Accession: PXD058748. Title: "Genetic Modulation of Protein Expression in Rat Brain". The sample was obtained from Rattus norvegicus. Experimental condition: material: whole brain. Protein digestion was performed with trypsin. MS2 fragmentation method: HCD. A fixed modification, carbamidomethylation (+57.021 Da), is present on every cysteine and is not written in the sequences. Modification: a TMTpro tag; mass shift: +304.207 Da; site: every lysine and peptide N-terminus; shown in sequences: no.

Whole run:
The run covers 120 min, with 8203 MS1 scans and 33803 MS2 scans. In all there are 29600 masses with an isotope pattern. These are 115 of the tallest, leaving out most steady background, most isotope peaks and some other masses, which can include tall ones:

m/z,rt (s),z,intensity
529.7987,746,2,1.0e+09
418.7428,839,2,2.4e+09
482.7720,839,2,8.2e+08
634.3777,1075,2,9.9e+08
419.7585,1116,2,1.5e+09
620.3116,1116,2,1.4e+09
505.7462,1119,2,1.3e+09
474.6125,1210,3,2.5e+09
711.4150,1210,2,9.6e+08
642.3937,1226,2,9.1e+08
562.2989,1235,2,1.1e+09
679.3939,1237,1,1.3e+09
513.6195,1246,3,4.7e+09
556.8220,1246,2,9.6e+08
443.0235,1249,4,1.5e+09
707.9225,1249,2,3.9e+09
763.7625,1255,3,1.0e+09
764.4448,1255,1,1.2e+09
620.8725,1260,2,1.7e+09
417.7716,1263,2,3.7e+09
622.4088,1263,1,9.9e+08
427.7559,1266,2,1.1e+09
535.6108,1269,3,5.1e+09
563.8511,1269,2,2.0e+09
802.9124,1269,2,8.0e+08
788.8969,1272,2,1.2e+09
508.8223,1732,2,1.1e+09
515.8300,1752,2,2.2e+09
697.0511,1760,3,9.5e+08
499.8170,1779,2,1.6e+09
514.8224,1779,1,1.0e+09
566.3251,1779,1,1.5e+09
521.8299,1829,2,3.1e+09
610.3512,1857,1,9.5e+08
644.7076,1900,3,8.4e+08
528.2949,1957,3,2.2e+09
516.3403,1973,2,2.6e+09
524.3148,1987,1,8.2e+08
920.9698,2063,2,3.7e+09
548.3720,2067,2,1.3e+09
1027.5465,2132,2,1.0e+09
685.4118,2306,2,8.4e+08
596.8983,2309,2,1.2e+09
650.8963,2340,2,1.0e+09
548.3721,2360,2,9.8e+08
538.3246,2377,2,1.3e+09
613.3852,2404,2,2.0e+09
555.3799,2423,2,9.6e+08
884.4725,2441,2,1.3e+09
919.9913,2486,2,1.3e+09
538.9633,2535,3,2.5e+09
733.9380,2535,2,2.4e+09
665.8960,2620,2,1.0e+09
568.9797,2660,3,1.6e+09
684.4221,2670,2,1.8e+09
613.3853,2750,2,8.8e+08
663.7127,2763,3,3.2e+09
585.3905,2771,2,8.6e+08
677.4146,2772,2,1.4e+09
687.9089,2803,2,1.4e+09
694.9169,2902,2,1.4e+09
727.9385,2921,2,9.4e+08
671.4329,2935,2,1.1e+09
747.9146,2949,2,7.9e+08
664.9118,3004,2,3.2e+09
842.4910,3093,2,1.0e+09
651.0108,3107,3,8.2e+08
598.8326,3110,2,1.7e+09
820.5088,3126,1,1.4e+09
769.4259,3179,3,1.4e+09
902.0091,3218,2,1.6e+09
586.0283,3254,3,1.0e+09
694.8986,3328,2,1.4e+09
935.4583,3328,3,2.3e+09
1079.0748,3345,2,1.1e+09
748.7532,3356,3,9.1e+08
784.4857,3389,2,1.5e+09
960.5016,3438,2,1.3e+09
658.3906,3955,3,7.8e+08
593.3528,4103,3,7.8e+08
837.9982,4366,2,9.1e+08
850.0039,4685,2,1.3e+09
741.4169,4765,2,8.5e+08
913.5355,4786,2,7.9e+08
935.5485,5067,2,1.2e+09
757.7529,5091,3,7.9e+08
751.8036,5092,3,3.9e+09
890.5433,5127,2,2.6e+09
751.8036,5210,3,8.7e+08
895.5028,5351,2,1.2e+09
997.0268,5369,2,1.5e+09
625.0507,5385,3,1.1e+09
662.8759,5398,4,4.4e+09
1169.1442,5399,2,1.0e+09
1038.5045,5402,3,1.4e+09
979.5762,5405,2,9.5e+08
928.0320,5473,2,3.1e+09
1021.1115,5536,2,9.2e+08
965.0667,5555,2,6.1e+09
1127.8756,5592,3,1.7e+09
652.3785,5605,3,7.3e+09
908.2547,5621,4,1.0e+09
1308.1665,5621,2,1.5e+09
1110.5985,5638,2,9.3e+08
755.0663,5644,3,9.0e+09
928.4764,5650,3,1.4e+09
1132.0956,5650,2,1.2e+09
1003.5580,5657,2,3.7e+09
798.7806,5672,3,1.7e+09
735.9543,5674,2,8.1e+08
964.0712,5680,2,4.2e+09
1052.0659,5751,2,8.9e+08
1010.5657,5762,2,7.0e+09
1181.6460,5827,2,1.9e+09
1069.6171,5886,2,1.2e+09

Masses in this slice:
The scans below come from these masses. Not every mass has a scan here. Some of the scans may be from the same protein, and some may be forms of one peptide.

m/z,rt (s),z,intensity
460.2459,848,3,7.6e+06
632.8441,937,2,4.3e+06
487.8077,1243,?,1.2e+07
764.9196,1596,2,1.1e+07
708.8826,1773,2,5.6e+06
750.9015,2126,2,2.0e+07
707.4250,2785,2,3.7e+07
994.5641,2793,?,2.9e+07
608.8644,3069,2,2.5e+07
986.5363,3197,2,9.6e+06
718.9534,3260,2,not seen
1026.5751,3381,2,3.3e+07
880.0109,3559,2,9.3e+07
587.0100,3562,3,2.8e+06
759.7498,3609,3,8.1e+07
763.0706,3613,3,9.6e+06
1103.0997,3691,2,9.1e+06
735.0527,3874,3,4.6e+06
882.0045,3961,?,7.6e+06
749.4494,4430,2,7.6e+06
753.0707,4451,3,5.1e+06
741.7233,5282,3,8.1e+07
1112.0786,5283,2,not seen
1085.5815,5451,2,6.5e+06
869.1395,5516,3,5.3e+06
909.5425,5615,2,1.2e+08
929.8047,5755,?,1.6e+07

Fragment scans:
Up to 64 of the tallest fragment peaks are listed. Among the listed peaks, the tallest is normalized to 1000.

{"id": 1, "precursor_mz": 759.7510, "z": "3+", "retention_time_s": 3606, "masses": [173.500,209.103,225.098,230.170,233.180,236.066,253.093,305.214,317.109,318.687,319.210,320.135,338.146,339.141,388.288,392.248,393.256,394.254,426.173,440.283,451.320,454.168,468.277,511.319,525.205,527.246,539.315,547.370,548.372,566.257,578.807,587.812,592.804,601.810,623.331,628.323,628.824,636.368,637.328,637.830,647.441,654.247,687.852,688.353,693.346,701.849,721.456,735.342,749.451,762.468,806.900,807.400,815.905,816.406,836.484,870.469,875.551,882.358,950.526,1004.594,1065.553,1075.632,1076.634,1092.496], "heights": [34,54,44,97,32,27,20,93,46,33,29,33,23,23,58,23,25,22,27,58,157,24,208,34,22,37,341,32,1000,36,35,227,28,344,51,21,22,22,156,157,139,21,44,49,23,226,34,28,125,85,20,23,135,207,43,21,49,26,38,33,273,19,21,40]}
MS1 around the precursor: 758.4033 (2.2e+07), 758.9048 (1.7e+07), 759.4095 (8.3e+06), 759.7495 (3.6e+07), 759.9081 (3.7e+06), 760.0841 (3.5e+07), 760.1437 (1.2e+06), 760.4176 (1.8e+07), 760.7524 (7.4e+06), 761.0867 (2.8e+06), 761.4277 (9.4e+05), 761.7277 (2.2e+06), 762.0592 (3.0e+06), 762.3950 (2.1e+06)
Best hit: YAPISGGDHAEIDVPK, probability 0.99
Source protein: Tenascin (Tnc, A0A8I6ARC1)
Ions assigned: y2 at 548.372 | b9(2+) at 601.810 | b2 at 539.315 | b8 at 1065.553 | b11(2+) at 701.849 | b1 at 468.277 | b13(2+)+i at 816.406 | y1 at 451.320 | b10(2+)+i at 637.830 | b10(2+) at 637.328 | y3 at 647.441 | b13(2+) at 815.905 | b4 at 749.451 | cleaved tag at 305.214 | y4 at 762.468 | a1 at 440.283 | internal HA at 209.103 | y5 at 875.551 | internal SGGD at 317.109 | internal DH-28 at 225.098 | b5 at 836.484 | b7 at 950.526 | internal PISGGD at 527.246 | a4 at 721.456 | a2 at 511.319 | internal HAE-18 at 320.135 | y6 at 1004.594 | b9-18(2+) at 592.804 | internal HAE at 338.146 | b13-18(2+)+i at 807.400 | b10-18(2+)+i at 628.824 | b3 at 636.368 | y7+i at 1076.634 | b10-18(2+) at 628.323 | internal DH at 253.093 | b13-18(2+) at 806.900 | y7 at 1075.632

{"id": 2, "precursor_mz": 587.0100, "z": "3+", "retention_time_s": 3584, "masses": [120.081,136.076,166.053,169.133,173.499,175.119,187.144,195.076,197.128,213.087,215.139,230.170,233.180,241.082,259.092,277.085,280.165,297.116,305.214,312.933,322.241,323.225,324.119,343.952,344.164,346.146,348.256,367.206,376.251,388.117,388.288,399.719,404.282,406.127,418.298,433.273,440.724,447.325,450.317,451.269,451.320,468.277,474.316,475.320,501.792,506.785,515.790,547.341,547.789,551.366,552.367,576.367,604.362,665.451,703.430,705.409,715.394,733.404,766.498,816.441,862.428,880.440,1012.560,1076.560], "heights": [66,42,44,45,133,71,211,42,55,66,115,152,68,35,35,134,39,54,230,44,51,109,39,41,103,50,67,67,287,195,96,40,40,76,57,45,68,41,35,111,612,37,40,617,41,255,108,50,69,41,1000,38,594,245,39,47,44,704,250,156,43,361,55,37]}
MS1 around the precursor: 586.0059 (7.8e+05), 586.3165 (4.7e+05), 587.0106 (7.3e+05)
Best hit: AVEEM[Oxidation]ITITK, probability 0.99
Source protein: Neurofilament medium polypeptide (Nefm, P12839)
Ions assigned: y2 at 552.367 | b4 at 733.404 | b2 at 475.320 | y1 at 451.320 | b3 at 604.362 | b5 at 880.440 | b1 at 376.251 | y4 at 766.498 | y3 at 665.451 | cleaved tag at 305.214 | internal IT-28 at 187.144 | internal EEM[Oxidation]-18 at 388.117 | b5-64 at 816.441 | internal EM[Oxidation] at 277.085 | internal IT at 215.139 | internal EEM[Oxidation] at 406.127 | a1 at 348.256 | internal IT-18 at 197.128 | a4 at 705.409 | b4-18 at 715.394 | b5-18 at 862.428 | a2 at 447.325 | a3 at 576.367 | b7-18 at 1076.560 | internal EE at 259.092 | internal EE-18 at 241.082

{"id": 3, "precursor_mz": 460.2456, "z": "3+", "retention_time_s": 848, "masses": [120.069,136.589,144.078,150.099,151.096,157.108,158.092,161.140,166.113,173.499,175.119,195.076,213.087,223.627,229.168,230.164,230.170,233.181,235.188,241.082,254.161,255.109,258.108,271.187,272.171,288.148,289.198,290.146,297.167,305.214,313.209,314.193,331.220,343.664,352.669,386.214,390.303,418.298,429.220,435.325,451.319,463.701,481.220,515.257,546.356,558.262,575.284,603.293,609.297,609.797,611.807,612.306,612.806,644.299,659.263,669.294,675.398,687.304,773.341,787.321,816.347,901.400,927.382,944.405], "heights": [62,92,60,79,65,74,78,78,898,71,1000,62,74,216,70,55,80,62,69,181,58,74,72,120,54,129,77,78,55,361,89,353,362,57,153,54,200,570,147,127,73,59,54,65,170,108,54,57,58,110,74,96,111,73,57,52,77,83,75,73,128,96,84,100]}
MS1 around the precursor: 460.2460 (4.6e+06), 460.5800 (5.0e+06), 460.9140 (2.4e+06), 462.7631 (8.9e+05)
Best hit: LQEEEDRR, probability 0.99
Source protein: Ubiquitin carboxyl-terminal hydrolase (Mindy2, A0ABK0M6W4)
Ions assigned: y1 at 175.119 | y2(2+) at 166.113 | b1 at 418.298 | y2 at 331.220 | cleaved tag at 305.214 | y2-17 at 314.193 | y3(2+) at 223.627 | a1 at 390.303 | b2 at 546.356 | y5(2+) at 352.669 | y3-17 at 429.220 | y4(2+) at 288.148 | y6-17 at 816.347 | y4-17 at 558.262 | y7-17 at 944.405 | y2-18 at 313.209 | y5-17 at 687.304 | y1-17 at 158.092 | b3 at 675.398 | y1-18 at 157.108 | internal QE at 258.108 | y5-18(2+) at 343.664 | y4 at 575.284 | y7(2+) at 481.220

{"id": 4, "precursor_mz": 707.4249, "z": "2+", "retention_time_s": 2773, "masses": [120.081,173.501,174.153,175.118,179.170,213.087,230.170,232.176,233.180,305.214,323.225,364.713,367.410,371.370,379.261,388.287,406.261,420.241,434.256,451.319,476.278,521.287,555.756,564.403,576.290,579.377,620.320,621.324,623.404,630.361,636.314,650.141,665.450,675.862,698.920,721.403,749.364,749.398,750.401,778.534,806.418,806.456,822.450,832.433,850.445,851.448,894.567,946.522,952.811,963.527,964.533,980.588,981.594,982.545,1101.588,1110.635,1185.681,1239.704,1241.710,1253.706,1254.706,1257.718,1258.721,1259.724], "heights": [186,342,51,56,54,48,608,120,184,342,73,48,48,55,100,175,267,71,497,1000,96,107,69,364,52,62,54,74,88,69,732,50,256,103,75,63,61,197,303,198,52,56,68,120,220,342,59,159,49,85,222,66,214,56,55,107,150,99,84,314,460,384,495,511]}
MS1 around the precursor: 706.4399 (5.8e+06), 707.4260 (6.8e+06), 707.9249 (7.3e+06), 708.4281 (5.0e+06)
Best hit: ESDLTLK, probability 0.99
Source protein: Plexin-A4 (Plxna4, D3ZES7)
Ions assigned: y1 at 451.319 | b3 at 636.314 | b1 at 434.256 | y2 at 564.403 | cleaved tag at 305.214 | a1 at 406.261 | y3 at 665.450 | b5 at 850.445 | y4 at 778.534 | b4 at 749.398 | b5-18 at 832.433 | b2 at 521.287 | b6 at 963.527 | a5 at 822.450 | y6 at 980.588 | a4 at 721.403

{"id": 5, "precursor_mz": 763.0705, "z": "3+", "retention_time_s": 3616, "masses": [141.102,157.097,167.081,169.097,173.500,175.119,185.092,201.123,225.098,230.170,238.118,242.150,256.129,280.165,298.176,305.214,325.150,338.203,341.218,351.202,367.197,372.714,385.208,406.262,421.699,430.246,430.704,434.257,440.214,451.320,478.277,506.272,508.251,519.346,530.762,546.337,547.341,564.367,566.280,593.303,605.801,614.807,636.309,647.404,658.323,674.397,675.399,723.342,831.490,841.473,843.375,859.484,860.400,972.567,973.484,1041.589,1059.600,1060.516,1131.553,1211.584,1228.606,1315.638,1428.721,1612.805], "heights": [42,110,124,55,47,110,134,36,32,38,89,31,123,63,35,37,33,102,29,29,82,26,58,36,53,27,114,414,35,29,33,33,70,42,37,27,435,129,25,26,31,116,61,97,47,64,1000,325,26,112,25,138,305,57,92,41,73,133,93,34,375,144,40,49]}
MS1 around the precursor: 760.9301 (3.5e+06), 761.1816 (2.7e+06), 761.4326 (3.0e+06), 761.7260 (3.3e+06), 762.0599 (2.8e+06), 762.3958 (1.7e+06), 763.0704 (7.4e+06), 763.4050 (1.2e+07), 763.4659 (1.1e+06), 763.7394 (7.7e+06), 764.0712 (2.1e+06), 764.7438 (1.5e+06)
Best hit: ELQPSLSPASLHSQGFER, probability 0.99
Source protein: Oxysterol-binding protein (Osbpl8, A0A0G2JXN8)
Ions assigned: b3 at 675.399 | b2 at 547.341 | b1 at 434.257 | y11 at 1228.606 | y6 at 723.342 | y7 at 860.400 | y12 at 1315.638 | b5 at 859.484 | internal PS at 185.092 | y9 at 1060.516 | internal PS-18 at 167.081 | internal SPA at 256.129 | y11(2+) at 614.807 | y7(2+) at 430.704 | b5-18 at 841.473 | y1 at 175.119 | internal PS-28 at 157.097 | a3 at 647.404 | y10 at 1131.553 | y8 at 973.484 | internal SPA-18 at 238.118 | b7 at 1059.600 | y4 at 508.251 | internal PSL-18 at 280.165 | y5 at 636.309 | internal PSLS at 385.208 | b6 at 972.567 | internal PA at 169.097 | y7-18(2+) at 421.699 | y15 at 1612.805 | y12(2+) at 658.323 | internal PA-28 at 141.102 | a2 at 519.346 | b7-18 at 1041.589 | y13 at 1428.721 | y9(2+) at 530.762 | cleaved tag at 305.214 | a1 at 406.262 | internal SL at 201.123 | internal PSL at 298.176 | y11-17 at 1211.584 | internal PASLH at 506.272 | internal HS at 225.098 | internal LQ at 242.150 | y11-18(2+) at 605.801 | a5 at 831.490 | internal PASLHS at 593.303 | y10(2+) at 566.280 | y7-17 at 843.375

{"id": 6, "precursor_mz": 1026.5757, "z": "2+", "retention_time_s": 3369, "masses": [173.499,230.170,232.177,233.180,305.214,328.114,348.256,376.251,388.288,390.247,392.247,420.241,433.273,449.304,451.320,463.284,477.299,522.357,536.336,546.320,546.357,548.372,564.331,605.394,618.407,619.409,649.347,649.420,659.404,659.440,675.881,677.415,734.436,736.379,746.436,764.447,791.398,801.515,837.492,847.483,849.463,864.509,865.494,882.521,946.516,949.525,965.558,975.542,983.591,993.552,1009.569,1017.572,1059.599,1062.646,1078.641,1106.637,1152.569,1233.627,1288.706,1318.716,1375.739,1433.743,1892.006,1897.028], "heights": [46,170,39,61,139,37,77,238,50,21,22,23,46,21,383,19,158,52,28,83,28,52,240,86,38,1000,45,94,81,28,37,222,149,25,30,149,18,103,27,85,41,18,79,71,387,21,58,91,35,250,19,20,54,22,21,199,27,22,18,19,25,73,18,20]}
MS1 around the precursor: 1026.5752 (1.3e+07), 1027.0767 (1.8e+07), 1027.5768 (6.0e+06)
Best hit: ATSISTQLPDDPAK, probability 0.99
Source protein: Isoform 2 of Dynactin subunit 4 (Dctn4, Q9QUR2-2) (or a close relative)
Ions assigned: y3 at 619.409 | y6 at 946.516 | y1 at 451.320 | b7 at 993.552 | b3 at 564.331 | b1 at 376.251 | b4 at 677.415 | b8 at 1106.637 | b2 at 477.299 | b5 at 764.447 | y4 at 734.436 | cleaved tag at 305.214 | a4 at 649.420 | b7-18 at 975.542 | b6-18 at 847.483 | b3-18 at 546.320 | b4-18 at 659.404 | b6 at 865.494 | a1 at 348.256 | b11 at 1433.743 | a7 at 965.558 | y7 at 1059.599 | y2 at 522.357 | y5 at 849.463 | internal PDD at 328.114 | b5-18 at 746.436 | a3 at 536.336 | y10 at 1375.739 | a2 at 449.304 | a8 at 1078.641 | parent-18(2+) at 1017.572 | b10 at 1318.716 | y9 at 1288.706

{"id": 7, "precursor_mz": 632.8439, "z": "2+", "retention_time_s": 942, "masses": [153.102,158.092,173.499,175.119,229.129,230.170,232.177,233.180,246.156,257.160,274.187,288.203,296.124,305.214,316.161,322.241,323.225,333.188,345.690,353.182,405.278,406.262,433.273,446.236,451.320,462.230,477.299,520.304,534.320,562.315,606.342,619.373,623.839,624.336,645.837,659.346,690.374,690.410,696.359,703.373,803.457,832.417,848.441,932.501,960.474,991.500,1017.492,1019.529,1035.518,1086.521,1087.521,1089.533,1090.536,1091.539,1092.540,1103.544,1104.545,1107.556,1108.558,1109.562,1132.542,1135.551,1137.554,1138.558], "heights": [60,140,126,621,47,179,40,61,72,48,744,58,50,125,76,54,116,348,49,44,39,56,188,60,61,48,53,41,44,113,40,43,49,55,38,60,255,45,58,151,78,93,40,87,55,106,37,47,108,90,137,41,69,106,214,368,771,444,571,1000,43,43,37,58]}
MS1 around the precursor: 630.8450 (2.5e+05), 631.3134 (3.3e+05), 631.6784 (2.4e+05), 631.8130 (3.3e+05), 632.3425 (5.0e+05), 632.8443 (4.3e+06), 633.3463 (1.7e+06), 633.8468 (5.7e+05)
Best hit: QSVAEGDVR, probability 0.85
Source protein: Histamine H1 receptor (Hrh1, P31390)
Ions assigned: y2 at 274.187 | y1 at 175.119 | b1 at 433.273 | y1-17 at 158.092 | cleaved tag at 305.214 | b7 at 991.500 | y8 at 832.417 | y4 at 446.236 | parent-17(2+) at 624.336 | parent-18(2+) at 623.839 | y2-17 at 257.160 | b4 at 690.410 | b3 at 619.373 | b2 at 520.304 | a1 at 405.278

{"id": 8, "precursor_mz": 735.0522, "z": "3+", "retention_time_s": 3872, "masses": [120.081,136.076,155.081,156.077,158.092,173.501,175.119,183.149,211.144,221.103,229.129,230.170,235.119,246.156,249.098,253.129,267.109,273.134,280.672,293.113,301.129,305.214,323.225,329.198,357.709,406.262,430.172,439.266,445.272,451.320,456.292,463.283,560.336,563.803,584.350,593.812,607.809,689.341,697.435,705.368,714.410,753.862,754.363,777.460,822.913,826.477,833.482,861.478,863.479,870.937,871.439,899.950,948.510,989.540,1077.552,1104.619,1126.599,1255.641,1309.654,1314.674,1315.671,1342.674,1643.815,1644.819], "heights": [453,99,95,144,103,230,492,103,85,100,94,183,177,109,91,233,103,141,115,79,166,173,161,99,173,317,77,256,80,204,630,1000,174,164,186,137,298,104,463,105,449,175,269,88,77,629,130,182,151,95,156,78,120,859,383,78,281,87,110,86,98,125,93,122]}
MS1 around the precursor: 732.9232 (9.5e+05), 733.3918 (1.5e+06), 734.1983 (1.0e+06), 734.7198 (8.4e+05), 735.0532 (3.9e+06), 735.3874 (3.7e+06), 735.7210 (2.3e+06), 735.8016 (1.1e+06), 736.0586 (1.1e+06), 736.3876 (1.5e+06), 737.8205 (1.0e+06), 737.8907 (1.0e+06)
Best hit: TGPPGFSEHYELQPLAR, probability 0.99
Source protein: Protein dispatched homolog 2 (Disp2, D3ZBZ6)
Ions assigned: b2 at 463.283 | y8 at 989.540 | y4 at 456.292 | y7 at 826.477 | y1 at 175.119 | y6 at 697.435 | imm F at 120.081 | b5 at 714.410 | b8 at 1077.552 | b1 at 406.262 | b9(2+) at 607.809 | y9 at 1126.599 | b11(2+)+i at 754.363 | y4-17 at 439.266 | y5 at 584.350 | b6 at 861.478 | b11(2+) at 753.862 | b3 at 560.336 | cleaved tag at 305.214 | internal HY at 301.129 | y9(2+) at 563.803 | y15(2+)+i at 871.439 | internal HY-28 at 273.134 | a6 at 833.482 | y11 at 1342.674 | y14+i at 1644.819 | b7 at 948.510 | y2 at 246.156 | b10(2+) at 689.341 | internal EH at 267.109 | internal PL-28 at 183.149 | y1-17 at 158.092 | imm Y at 136.076 | internal GP at 155.081 | y15(2+) at 870.937 | y2-17 at 229.129 | y14 at 1643.815 | internal EH-18 at 249.098 | y10 at 1255.641 | internal PL at 211.144 | b2-18 at 445.272 | internal YE at 293.113 | internal EHY at 430.172

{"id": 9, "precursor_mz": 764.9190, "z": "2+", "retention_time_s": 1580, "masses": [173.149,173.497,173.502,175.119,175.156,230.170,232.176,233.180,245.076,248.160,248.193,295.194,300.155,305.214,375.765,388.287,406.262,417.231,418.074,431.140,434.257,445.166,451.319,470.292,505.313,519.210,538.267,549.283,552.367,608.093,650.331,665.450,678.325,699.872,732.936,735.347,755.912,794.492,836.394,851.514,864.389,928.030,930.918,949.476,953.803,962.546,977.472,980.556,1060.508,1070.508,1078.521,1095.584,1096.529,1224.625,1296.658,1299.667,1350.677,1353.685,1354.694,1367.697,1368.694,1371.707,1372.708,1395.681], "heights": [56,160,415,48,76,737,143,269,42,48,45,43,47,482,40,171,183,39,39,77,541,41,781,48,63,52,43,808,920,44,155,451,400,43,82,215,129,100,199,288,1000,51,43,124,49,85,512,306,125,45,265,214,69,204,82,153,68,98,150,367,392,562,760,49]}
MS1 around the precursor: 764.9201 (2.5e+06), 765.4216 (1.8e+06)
Best hit: EDEGEITK, probability 0.99
Source protein: Tenascin (Tnc, A0A8I6ARC1)
Ions assigned: b5 at 864.389 | y2 at 552.367 | b2 at 549.283 | y1 at 451.319 | b1 at 434.257 | b6 at 977.472 | cleaved tag at 305.214 | y3 at 665.450 | b3 at 678.325 | y6 at 980.556 | y5 at 851.514 | b7 at 1078.521 | b4 at 735.347 | y7 at 1095.584 | a5 at 836.394 | a1 at 406.262 | a3 at 650.331 | parent-18(2+) at 755.912 | b7-18 at 1060.508 | a6 at 949.476 | y4 at 794.492 | y6-18 at 962.546 | internal DEGE at 431.140 | internal GEI at 300.155 | internal DE at 245.076

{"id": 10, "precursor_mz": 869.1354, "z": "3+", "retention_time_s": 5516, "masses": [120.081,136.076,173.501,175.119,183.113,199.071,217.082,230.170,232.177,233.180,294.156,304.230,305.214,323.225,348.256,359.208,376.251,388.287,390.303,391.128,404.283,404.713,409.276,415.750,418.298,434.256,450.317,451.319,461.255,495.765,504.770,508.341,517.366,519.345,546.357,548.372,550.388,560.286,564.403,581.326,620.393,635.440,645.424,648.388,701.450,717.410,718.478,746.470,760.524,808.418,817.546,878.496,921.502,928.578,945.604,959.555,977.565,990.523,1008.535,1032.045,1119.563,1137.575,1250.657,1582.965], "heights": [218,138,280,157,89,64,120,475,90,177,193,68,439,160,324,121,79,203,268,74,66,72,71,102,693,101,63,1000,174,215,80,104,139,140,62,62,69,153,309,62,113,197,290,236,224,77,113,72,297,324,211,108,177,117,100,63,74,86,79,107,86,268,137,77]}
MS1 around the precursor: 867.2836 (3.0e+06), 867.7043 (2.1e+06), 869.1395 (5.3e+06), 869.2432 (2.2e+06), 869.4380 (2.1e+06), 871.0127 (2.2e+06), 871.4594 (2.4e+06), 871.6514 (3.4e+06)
Best hit: ITECLSELCSVQVM[Oxidation]ALK, probability 0.99
Source protein: Transportin 3 (Tnpo3, D4AAM0)
Ions assigned: y1 at 451.319 | b1 at 418.298 | cleaved tag at 305.214 | b4 at 808.418 | y2 at 564.403 | a1 at 390.303 | b7 at 1137.575 | b3 at 648.388 | y5-64 at 817.546 | y3 at 635.440 | b5 at 921.502 | b2 at 519.345 | b8 at 1250.657 | y4-64 at 718.478 | a3 at 620.393 | y6-64 at 945.604 | b6-18 at 990.523 | b7-18 at 1119.563 | b6 at 1008.535 | internal TEC at 391.128

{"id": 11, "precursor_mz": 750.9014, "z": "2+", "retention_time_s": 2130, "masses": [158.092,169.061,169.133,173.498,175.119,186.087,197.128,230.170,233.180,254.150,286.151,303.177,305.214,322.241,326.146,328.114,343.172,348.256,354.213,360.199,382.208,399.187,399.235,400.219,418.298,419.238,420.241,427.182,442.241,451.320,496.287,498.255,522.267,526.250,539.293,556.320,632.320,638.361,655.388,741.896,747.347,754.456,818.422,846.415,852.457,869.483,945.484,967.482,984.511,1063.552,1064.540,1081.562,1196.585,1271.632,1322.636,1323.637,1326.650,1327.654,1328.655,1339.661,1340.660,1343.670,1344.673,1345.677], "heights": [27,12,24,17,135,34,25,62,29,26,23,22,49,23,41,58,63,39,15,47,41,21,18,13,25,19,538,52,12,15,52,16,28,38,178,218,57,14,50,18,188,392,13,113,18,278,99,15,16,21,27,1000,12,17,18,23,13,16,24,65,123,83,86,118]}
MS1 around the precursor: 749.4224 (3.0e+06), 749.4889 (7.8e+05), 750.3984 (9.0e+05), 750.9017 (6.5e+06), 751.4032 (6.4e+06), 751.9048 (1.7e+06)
Best hit: DPDDVVPVGQR, probability 0.99
Source protein: Integral membrane protein 2B (Itm2b, Q5XIE8)
Ions assigned: y10 at 1081.562 | b1 at 420.241 | y7 at 754.456 | y8 at 869.483 | y5 at 556.320 | b4 at 747.347 | y5-17 at 539.293 | y1 at 175.119 | b5 at 846.415 | b6 at 945.484 | y3-17 at 343.172 | internal PDD at 328.114 | b3 at 632.320 | internal PDDV at 427.182 | y6 at 655.388 | cleaved tag at 305.214 | y3 at 360.199 | internal PVGQ at 382.208 | internal PDDVV at 526.250 | internal GQ at 186.087 | y1-17 at 158.092 | y10-17 at 1064.540 | internal PVG at 254.150 | internal VP at 197.128 | internal VP-28 at 169.133 | y2-17 at 286.151 | y2 at 303.177 | y10-18 at 1063.552 | parent-18(2+) at 741.896 | y8-17 at 852.457 | y9 at 984.511 | y9-17 at 967.482 | y6-17 at 638.361 | a5 at 818.422 | y4-17 at 442.241

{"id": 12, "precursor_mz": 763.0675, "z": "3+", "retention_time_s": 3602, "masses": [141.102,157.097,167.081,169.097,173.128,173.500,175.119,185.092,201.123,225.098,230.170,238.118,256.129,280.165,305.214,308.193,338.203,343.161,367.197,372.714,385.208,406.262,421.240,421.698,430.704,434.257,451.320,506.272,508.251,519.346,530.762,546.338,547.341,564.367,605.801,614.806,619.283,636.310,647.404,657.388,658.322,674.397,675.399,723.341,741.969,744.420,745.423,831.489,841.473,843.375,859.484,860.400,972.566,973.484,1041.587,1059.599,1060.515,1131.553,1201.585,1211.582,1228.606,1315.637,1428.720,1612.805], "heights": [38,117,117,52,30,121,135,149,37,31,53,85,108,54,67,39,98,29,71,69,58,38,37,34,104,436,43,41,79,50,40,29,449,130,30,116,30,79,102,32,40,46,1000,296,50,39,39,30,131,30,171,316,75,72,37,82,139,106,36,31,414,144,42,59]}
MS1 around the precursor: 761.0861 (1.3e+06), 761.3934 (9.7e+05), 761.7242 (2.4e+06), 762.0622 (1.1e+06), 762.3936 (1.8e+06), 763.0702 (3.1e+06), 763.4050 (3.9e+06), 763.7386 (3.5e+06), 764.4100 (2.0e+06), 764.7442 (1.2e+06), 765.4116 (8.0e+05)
The same precursor as scan 5 and at about the same time. The peaks in common include scan 5's y9(2+), y10, y11, y11(2+), y12, y12(2+), y13 and y15.
Best hit: ELQPSLSPASLHSQGFER, probability 0.99
Source protein: Oxysterol-binding protein (Osbpl8, A0A0G2JXN8)
Ions assigned: b3 at 675.399 | b2 at 547.341 | b1 at 434.257 | y11 at 1228.606 | y7 at 860.400 | y6 at 723.341 | b5 at 859.484 | internal PS at 185.092 | y12 at 1315.637 | y9 at 1060.515 | y1 at 175.119 | b5-18 at 841.473 | internal PS-18 at 167.081 | internal PS-28 at 157.097 | y11(2+) at 614.806 | internal SPA at 256.129 | y10 at 1131.553 | y7(2+) at 430.704 | a3 at 647.404 | internal SPA-18 at 238.118 | b7 at 1059.599 | y5 at 636.310 | y4 at 508.251 | b6 at 972.566 | y8 at 973.484 | cleaved tag at 305.214 | y15 at 1612.805 | internal PSLS at 385.208 | internal PA at 169.097 | a2 at 519.346 | y13 at 1428.720 | internal PASLH at 506.272 | y9(2+) at 530.762 | y12(2+) at 658.322 | a1 at 406.262 | internal PA-28 at 141.102 | internal SL at 201.123 | b7-18 at 1041.587 | y7-18(2+) at 421.698 | b3-18 at 657.388 | internal HS at 225.098 | y11-17 at 1211.582 | internal SL-28 at 173.128 | y5-17 at 619.283 | y7-17 at 843.375 | y11-18(2+) at 605.801 | a5 at 831.489 | internal SPAS at 343.161

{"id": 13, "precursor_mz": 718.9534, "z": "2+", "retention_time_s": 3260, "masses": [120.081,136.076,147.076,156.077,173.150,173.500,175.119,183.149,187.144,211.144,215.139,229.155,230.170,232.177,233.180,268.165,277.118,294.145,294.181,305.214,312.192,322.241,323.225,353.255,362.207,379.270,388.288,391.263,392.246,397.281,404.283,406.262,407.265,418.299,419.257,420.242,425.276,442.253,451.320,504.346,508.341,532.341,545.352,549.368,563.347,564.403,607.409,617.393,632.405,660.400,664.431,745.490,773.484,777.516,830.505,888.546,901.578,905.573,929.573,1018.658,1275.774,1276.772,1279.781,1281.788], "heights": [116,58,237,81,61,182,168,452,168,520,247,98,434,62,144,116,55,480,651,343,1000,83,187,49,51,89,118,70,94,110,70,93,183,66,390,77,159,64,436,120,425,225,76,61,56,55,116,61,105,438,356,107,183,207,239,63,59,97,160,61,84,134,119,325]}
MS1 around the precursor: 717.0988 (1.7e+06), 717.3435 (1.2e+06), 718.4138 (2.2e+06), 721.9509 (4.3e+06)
Best hit: NLQLGVGK, probability 0.99
Source protein: Multiple C2 and transmembrane domain-containing protein 1 (Mctp1, D4ABL6)
Ions assigned: b3 at 660.400 | y1 at 451.320 | y2 at 508.341 | b1 at 419.257 | y4 at 664.431 | cleaved tag at 305.214 | b5 at 830.505 | b2 at 532.341 | y5 at 777.516 | b4 at 773.484 | b6 at 929.573 | a2 at 504.346 | y3 at 607.409 | a4 at 745.490 | a3 at 632.405 | y6 at 905.573 | a1 at 391.263 | y6-17 at 888.546 | y7 at 1018.658 | a6 at 901.578

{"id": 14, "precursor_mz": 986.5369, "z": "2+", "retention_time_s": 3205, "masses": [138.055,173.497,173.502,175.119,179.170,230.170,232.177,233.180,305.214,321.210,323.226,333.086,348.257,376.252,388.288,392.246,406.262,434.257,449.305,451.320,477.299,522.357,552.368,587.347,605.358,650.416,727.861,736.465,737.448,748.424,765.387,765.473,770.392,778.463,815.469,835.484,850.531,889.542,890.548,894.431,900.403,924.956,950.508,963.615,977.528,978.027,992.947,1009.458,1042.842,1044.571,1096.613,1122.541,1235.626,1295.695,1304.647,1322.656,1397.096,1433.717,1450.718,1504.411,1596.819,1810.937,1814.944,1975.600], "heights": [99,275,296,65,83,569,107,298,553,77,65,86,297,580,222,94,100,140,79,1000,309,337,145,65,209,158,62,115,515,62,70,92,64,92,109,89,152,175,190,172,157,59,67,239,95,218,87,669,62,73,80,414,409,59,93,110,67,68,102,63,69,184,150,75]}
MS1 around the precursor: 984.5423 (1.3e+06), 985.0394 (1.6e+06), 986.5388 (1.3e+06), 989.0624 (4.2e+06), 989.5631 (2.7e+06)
Best hit: ATQCEDLLSQAK, probability 0.99
Source protein: Arf-GAP with SH3 domain, ANK repeat and PH domain-containing protein 1 (Asap1, Q1AAU6)
Ions assigned: y1 at 451.320 | b6 at 1009.458 | b1 at 376.252 | cleaved tag at 305.214 | y4 at 737.448 | b7 at 1122.541 | b8 at 1235.626 | y2 at 522.357 | b2 at 477.299 | a1 at 348.257 | y6 at 963.615 | parent-17(2+) at 978.027 | b3 at 605.358 | b5 at 894.431 | y3 at 650.416 | y5 at 850.531 | b9 at 1322.656 | b10 at 1450.718 | parent-18(2+) at 977.528 | b9-18 at 1304.647 | a2 at 449.305 | b4 at 765.387 | y11 at 1596.819 | b3-18 at 587.347

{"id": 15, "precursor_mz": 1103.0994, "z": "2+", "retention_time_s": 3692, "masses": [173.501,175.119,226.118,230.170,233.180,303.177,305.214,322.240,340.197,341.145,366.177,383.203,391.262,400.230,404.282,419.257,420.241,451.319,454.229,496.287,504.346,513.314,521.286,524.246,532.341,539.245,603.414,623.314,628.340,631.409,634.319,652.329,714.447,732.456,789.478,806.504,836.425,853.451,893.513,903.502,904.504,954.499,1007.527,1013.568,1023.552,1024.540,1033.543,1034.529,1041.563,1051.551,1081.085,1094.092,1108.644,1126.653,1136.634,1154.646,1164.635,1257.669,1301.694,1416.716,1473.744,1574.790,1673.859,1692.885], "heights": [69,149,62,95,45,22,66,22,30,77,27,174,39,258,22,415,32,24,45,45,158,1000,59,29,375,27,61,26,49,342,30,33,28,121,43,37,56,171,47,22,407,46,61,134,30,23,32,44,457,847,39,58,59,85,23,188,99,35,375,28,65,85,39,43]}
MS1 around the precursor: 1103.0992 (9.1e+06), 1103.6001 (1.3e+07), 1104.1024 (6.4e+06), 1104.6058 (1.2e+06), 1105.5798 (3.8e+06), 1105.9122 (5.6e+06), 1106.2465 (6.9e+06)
Best hit: NLVTGDHIPTPQDLPQR, probability 0.99
Source protein: Alpha-endosulfine (Ensa, P60841)
Ions assigned: y4 at 513.314 | y9 at 1051.551 | b7 at 1041.563 | b1 at 419.257 | b6 at 904.504 | b2 at 532.341 | y11 at 1301.694 | b3 at 631.409 | y3 at 400.230 | b8 at 1154.646 | y3-17 at 383.203 | y7 at 853.451 | a2 at 504.346 | y1 at 175.119 | a7 at 1013.568 | b4 at 732.456 | y10 at 1164.635 | a8 at 1126.653 | y14 at 1574.790 | internal PQD at 341.145 | cleaved tag at 305.214 | y13 at 1473.744 | internal PQ at 226.118 | a3 at 603.414 | b16-17(2+) at 1007.527 | parent-18(2+) at 1094.092 | y7-17 at 836.425 | y5 at 628.340 | y8 at 954.499 | y4-17 at 496.287 | internal PQDL at 454.229 | y9-17 at 1034.529 | b13 at 1692.885 | b5 at 789.478 | y15 at 1673.859 | a1 at 391.262 | internal PTPQDL at 652.329 | y9-18 at 1033.543 | b7-18 at 1023.552 | b4-18 at 714.447 | y12 at 1416.716 | internal PTPQD at 539.245 | internal DHI at 366.177 | b8-18 at 1136.634 | b7-17 at 1024.540 | y2 at 303.177

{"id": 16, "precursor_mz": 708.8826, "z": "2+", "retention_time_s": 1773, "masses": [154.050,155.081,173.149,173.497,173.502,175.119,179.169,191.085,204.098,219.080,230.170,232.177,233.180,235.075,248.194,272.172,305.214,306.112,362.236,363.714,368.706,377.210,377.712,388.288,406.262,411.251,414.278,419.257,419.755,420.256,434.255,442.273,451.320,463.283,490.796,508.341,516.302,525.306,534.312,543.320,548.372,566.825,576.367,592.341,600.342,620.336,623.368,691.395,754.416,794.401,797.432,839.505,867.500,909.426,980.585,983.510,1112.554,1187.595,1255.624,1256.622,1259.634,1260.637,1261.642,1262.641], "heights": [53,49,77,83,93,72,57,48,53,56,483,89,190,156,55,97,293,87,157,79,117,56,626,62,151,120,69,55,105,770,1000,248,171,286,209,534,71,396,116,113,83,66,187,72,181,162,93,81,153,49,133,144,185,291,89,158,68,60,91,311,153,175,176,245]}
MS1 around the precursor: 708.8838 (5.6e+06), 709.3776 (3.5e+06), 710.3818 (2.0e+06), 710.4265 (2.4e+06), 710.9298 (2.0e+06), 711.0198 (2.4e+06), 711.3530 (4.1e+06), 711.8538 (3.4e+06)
Best hit: EWSSDGK, probability 0.95
Source protein: Leukemia inhibitory factor receptor (Lifr, O70535)
Ions assigned: b1 at 434.255 | y2 at 508.341 | cleaved tag at 305.214 | b5 at 909.426 | y1 at 451.320 | b2 at 620.336 | y6 at 983.510 | a1 at 406.262 | y5 at 797.432 | y3 at 623.368 | a2 at 592.341 | b4 at 794.401

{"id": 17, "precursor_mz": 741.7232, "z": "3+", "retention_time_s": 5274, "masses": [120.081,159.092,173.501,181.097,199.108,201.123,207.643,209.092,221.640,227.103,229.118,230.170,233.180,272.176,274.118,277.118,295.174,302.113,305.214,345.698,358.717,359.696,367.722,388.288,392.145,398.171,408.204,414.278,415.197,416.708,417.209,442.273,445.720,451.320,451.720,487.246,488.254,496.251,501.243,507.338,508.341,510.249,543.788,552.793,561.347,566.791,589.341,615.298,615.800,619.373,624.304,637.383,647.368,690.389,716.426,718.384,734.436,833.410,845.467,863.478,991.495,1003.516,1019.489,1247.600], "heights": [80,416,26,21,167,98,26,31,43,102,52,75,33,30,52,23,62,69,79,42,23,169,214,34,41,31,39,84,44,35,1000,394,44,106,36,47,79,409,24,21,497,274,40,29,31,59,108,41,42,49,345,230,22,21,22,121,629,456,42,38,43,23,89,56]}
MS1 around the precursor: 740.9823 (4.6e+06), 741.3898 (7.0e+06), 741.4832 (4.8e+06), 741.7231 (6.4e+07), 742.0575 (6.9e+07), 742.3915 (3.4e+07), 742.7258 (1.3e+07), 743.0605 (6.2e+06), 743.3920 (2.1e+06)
Best hit: HFEDWIDLEPEGK, probability 0.99
Source protein: Protein kinase C epsilon type (Prkce, P09216)
Ions assigned: b4(2+) at 417.209 | y4 at 734.436 | y2 at 508.341 | b4 at 833.410 | imm W at 159.092 | b1 at 442.273 | b7(2+) at 624.304 | b5(2+) at 510.249 | y3 at 637.383 | y4(2+) at 367.722 | b3(2+) at 359.696 | internal EP-28 at 199.108 | b3 at 718.384 | b2 at 589.341 | y1 at 451.320 | internal EP at 227.103 | internal ID-28 at 201.123 | b5 at 1019.489 | a1 at 414.278 | imm F at 120.081 | cleaved tag at 305.214 | internal DW at 302.113 | b2(2+) at 295.174 | b6(2+) at 566.791 | b7 at 1247.600 | internal DW-28 at 274.118 | internal ID at 229.118 | y3-18 at 619.373 | internal DWI at 415.197 | a5 at 991.495 | b1(2+) at 221.640 | y5-18 at 845.467 | b7-18(2+)+i at 615.800 | internal FED at 392.145 | b7-18(2+) at 615.298 | b4-18(2+) at 408.204 | y5 at 863.478 | a2 at 561.347 | internal EP-18 at 209.092 | b5-18(2+) at 501.243 | y4-18(2+) at 358.717 | internal FE at 277.118 | y4-18 at 716.426 | a3 at 690.389

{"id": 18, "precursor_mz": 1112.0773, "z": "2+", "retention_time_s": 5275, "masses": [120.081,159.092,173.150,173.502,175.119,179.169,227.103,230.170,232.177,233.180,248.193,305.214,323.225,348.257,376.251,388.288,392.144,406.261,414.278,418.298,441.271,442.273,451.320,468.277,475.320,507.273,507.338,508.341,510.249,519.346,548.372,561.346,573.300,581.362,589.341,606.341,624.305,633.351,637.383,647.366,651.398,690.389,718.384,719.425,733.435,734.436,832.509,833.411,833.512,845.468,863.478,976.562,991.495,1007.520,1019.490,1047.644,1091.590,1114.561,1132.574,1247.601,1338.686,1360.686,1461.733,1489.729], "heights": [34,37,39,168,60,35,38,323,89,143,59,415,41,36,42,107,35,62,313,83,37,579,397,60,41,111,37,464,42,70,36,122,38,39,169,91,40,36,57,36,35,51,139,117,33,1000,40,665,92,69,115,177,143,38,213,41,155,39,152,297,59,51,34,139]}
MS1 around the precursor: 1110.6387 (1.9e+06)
Same neutral mass as scan 17, at another charge and at about the same time. The peaks in common include scan 17's b5, b7, b7(2+), y1, y2, y3, y4 and y5.
Best hit: HFEDWIDLEPEGK, probability 0.99
Source protein: Protein kinase C epsilon type (Prkce, P09216)
Ions assigned: y4 at 734.436 | b4 at 833.411 | b1 at 442.273 | y2 at 508.341 | cleaved tag at 305.214 | y1 at 451.320 | a1 at 414.278 | b7 at 1247.601 | b5 at 1019.490 | y6 at 976.562 | b2 at 589.341 | y7 at 1091.590 | b6 at 1132.574 | a5 at 991.495 | b9 at 1489.729 | b3 at 718.384 | a2 at 561.346 | y5 at 863.478 | y5-18 at 845.468 | y3 at 637.383 | b8 at 1360.686 | a3 at 690.389 | b7(2+) at 624.305 | b6-18 at 1114.561 | internal EP at 227.103 | imm W at 159.092 | internal FED at 392.144 | imm F at 120.081 | a9 at 1461.733

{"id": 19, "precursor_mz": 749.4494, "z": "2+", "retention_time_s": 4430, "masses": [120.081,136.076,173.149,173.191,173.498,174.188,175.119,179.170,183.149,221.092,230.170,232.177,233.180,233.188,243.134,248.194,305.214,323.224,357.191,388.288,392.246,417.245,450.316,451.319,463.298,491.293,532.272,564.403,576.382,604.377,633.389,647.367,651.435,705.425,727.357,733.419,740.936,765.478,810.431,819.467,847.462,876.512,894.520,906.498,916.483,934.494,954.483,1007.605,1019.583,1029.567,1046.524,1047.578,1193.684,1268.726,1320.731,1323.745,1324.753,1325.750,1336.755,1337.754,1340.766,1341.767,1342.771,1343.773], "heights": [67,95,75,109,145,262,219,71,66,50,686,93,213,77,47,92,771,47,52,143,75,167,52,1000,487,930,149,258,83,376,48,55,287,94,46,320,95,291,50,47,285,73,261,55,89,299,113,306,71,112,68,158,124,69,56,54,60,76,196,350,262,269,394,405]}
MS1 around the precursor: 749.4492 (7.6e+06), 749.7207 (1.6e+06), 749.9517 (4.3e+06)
Best hit: WLENSLK, probability 0.99
Source protein: Transportin 3 (Tnpo3, D4AAM0)
Ions assigned: y1 at 451.319 | b1 at 491.293 | cleaved tag at 305.214 | a1 at 463.298 | b2 at 604.377 | b3 at 733.419 | y6 at 1007.605 | b5 at 934.494 | y4 at 765.478 | y3 at 651.435 | b4 at 847.462 | y5 at 894.520 | y2 at 564.403 | b6 at 1047.578 | b6-18 at 1029.567 | parent-17(2+) at 740.936 | a3 at 705.425 | b5-18 at 916.483 | a2 at 576.382 | y5-18 at 876.512 | a6 at 1019.583 | a5 at 906.498 | internal LE at 243.134 | a4 at 819.467

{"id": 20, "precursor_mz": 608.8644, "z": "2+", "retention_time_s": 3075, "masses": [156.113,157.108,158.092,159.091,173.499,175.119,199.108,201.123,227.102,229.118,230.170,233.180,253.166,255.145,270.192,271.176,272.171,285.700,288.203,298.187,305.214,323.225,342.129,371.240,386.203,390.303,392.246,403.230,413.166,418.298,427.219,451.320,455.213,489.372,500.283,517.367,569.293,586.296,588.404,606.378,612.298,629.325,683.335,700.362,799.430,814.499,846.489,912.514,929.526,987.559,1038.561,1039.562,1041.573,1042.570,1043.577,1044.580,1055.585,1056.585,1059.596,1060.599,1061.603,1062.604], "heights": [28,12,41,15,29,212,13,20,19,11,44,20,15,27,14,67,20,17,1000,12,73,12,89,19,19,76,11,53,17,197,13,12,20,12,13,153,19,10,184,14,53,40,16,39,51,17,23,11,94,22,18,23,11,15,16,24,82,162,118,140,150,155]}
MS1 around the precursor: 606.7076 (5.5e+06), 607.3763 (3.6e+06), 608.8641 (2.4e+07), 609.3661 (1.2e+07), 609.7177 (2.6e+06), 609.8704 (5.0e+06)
Best hit: LLGEEVPR, probability 0.99
Source protein: NAD(+) hydrolase SARM1 (Sarm1, D3ZUM2)
Ions assigned: y1 at 175.119 | b1 at 418.298 | b3 at 588.404 | a1 at 390.303 | cleaved tag at 305.214 | y5-17 at 612.298 | y7 at 799.430 | y1-17 at 158.092 | y5 at 629.325 | y2-17 at 255.145 | b5 at 846.489 | internal EEVP at 455.213 | y2 at 272.171 | y3 at 371.240 | y4 at 500.283 | y1-18 at 157.108

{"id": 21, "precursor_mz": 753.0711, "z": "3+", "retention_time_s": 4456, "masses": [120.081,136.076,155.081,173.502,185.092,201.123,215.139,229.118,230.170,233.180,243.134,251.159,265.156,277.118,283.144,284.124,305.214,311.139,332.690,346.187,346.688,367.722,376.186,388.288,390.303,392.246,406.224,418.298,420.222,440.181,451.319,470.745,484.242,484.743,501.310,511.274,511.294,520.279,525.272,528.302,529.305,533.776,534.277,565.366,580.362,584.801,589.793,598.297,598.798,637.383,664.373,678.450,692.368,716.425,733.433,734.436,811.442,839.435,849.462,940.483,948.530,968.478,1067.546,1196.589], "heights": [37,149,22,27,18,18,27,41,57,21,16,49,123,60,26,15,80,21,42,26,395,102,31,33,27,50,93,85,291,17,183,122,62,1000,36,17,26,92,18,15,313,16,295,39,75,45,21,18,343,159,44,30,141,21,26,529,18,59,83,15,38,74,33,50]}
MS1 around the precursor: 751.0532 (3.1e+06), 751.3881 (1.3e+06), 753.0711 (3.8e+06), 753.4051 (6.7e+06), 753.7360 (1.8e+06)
Best hit: SHYFEVEIVDPGEK, probability 0.99
Source protein: SPRY domain containing 3 (Spryd3, F1M7P8)
Ions assigned: b5(2+) at 484.743 | y4 at 734.436 | b3(2+) at 346.688 | b7(2+) at 598.798 | b2 at 529.305 | b6(2+) at 534.277 | b4(2+) at 420.222 | y1 at 451.319 | y3 at 637.383 | imm Y at 136.076 | b3 at 692.368 | b2(2+) at 265.156 | y4(2+) at 367.722 | y5 at 849.462 | cleaved tag at 305.214 | y2 at 580.362 | b5 at 968.478 | internal FE at 277.118 | b4 at 839.435 | b7 at 1196.589 | b1 at 392.246 | a3 at 664.373 | internal EV at 229.118 | y6 at 948.530 | imm F at 120.081 | a2 at 501.310 | b6 at 1067.546 | internal FEV at 376.186 | internal EI-28 at 215.139 | internal YF-28 at 283.144 | b2-18 at 511.294 | internal PG at 155.081 | y4-18 at 716.425 | b7-18(2+) at 589.793 | internal YF at 311.139 | b6-18(2+) at 525.272 | internal EV-28 at 201.123 | a4 at 811.442 | internal YFE at 440.181 | internal EI at 243.134 | internal PGE at 284.124 | a5 at 940.483

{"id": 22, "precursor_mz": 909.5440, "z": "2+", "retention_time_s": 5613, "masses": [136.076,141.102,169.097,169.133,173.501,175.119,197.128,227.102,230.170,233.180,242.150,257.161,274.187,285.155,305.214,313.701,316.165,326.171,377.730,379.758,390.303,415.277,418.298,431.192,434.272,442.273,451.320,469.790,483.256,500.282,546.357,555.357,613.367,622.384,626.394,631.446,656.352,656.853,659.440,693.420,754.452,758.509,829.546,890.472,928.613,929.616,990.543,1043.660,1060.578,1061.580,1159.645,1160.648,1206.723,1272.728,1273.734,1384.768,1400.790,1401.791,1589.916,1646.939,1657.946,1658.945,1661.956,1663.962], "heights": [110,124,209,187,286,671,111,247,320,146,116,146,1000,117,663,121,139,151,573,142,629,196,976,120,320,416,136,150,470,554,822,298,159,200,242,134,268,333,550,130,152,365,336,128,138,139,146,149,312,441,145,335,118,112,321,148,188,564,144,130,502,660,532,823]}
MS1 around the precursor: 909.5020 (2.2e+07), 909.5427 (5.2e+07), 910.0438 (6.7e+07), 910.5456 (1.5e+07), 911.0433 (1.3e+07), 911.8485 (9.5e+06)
Best hit: IQLVAVNYIPEVR, probability 0.99
Source protein: Isoform 2 of Dynactin subunit 4 (Dctn4, Q9QUR2-2) (or a close relative)
Ions assigned: y2 at 274.187 | b1 at 418.298 | b2 at 546.357 | y1 at 175.119 | cleaved tag at 305.214 | a1 at 390.303 | y4 at 500.282 | b3 at 659.440 | y4-17 at 483.256 | b4 at 758.509 | b5 at 829.546 | y9 at 1060.578 | internal PE at 227.102 | y12 at 1400.790 | y5 at 613.367 | internal PEV at 326.171 | y2-17 at 257.161 | y10 at 1159.645 | b6+i at 929.616 | b6 at 928.613 | a3 at 631.446 | y7 at 890.472 | internal AVN at 285.155 | internal QL at 242.150 | y11 at 1272.728 | imm Y at 136.076

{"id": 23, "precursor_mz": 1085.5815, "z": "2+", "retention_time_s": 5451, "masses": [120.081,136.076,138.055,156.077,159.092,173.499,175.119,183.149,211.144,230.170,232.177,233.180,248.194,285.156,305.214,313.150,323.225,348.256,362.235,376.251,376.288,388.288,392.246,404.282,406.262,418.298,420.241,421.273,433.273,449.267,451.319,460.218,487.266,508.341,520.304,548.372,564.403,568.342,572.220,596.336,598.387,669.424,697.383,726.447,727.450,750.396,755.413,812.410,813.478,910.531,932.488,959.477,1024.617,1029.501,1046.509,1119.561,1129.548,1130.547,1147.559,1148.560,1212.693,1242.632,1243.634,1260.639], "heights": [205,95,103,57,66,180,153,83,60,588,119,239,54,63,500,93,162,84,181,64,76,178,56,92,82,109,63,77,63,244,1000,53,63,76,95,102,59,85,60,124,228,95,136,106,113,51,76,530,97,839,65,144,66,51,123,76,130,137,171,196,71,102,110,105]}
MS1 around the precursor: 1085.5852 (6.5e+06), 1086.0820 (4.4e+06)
Best hit: GSFTDFSTLPSGAFK, probability 0.99
Source protein: Uncharacterized LOC103692025 (LOC103692025, A0ABK0LFT3)
Ions assigned: y1 at 451.319 | y6 at 910.531 | b5 at 812.410 | cleaved tag at 305.214 | b2 at 449.267 | y2 at 598.387 | imm F at 120.081 | b8+i at 1148.560 | b1 at 362.235 | b8 at 1147.559 | b6 at 959.477 | b8-18+i at 1130.547 | b4 at 697.383 | b8-18 at 1129.548 | b3 at 596.336 | b7 at 1046.509 | b9-18+i at 1243.634 | y4 at 726.447 | b9 at 1260.639 | b9-18 at 1242.632 | y5 at 813.478 | y3 at 669.424 | internal PSGA at 313.150 | a3 at 568.342 | internal LP-28 at 183.149 | a2 at 421.273 | a8 at 1119.561 | internal LP at 211.144 | internal PSGAF at 460.218

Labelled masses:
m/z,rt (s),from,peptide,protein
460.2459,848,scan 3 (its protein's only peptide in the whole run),LQEEEDRR,Mindy2 (rests on one peptide)
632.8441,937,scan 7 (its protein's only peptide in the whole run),QSVAEGDVR,Hrh1 (rests on one peptide)
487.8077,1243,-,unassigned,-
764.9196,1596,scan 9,EDEGEITK,Tnc
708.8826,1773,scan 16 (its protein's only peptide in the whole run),EWSSDGK,Lifr (rests on one peptide)
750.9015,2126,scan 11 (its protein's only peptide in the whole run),DPDDVVPVGQR,Itm2b (rests on one peptide)
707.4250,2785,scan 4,ESDLTLK,Plxna4
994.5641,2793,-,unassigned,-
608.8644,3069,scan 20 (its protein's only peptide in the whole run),LLGEEVPR,Sarm1 (rests on one peptide)
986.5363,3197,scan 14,ATQCEDLLSQAK,Asap1
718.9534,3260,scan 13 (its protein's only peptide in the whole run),NLQLGVGK,Mctp1 (rests on one peptide)
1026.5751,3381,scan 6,ATSISTQLPDDPAK,Dctn4 (or a close relative)
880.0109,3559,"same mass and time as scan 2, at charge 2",AVEEM[Oxidation]ITITK,Nefm
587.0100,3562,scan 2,AVEEM[Oxidation]ITITK,Nefm
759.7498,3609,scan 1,YAPISGGDHAEIDVPK,Tnc
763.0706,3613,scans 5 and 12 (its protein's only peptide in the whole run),ELQPSLSPASLHSQGFER,Osbpl8 (rests on one peptide)
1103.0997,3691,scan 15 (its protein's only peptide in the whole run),NLVTGDHIPTPQDLPQR,Ensa (rests on one peptide)
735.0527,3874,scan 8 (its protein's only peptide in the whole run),TGPPGFSEHYELQPLAR,Disp2 (rests on one peptide)
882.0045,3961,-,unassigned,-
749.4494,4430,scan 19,WLENSLK,Tnpo3
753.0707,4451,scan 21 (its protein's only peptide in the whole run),SHYFEVEIVDPGEK,Spryd3 (rests on one peptide)
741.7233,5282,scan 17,HFEDWIDLEPEGK,Prkce
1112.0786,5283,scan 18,HFEDWIDLEPEGK,Prkce
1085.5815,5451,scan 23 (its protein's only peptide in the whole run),GSFTDFSTLPSGAFK,Uncharacterized LOC103692025 (A0ABK0LFT3) (rests on one peptide)
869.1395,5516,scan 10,ITECLSELCSVQVM[Oxidation]ALK,Tnpo3
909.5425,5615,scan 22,IQLVAVNYIPEVR,Dctn4 (or a close relative)
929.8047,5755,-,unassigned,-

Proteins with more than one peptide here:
- Scans 1 and 9: 2 peptides of Tenascin (Tnc, A0A8I6ARC1). These scans cover residues 752-759 and 927-942 of its 2202 residues.
- Scans 6 and 22: 2 peptides of Isoform 2 of Dynactin subunit 4 (Dctn4, Q9QUR2-2). These scans cover residues 87-100 and 298-310 of its 460 residues. Each could also come from a close relative.
- Scans 10 and 19: 2 peptides of Transportin 3 (Tnpo3, D4AAM0). These scans cover residues 577-593 and 871-877 of its 923 residues.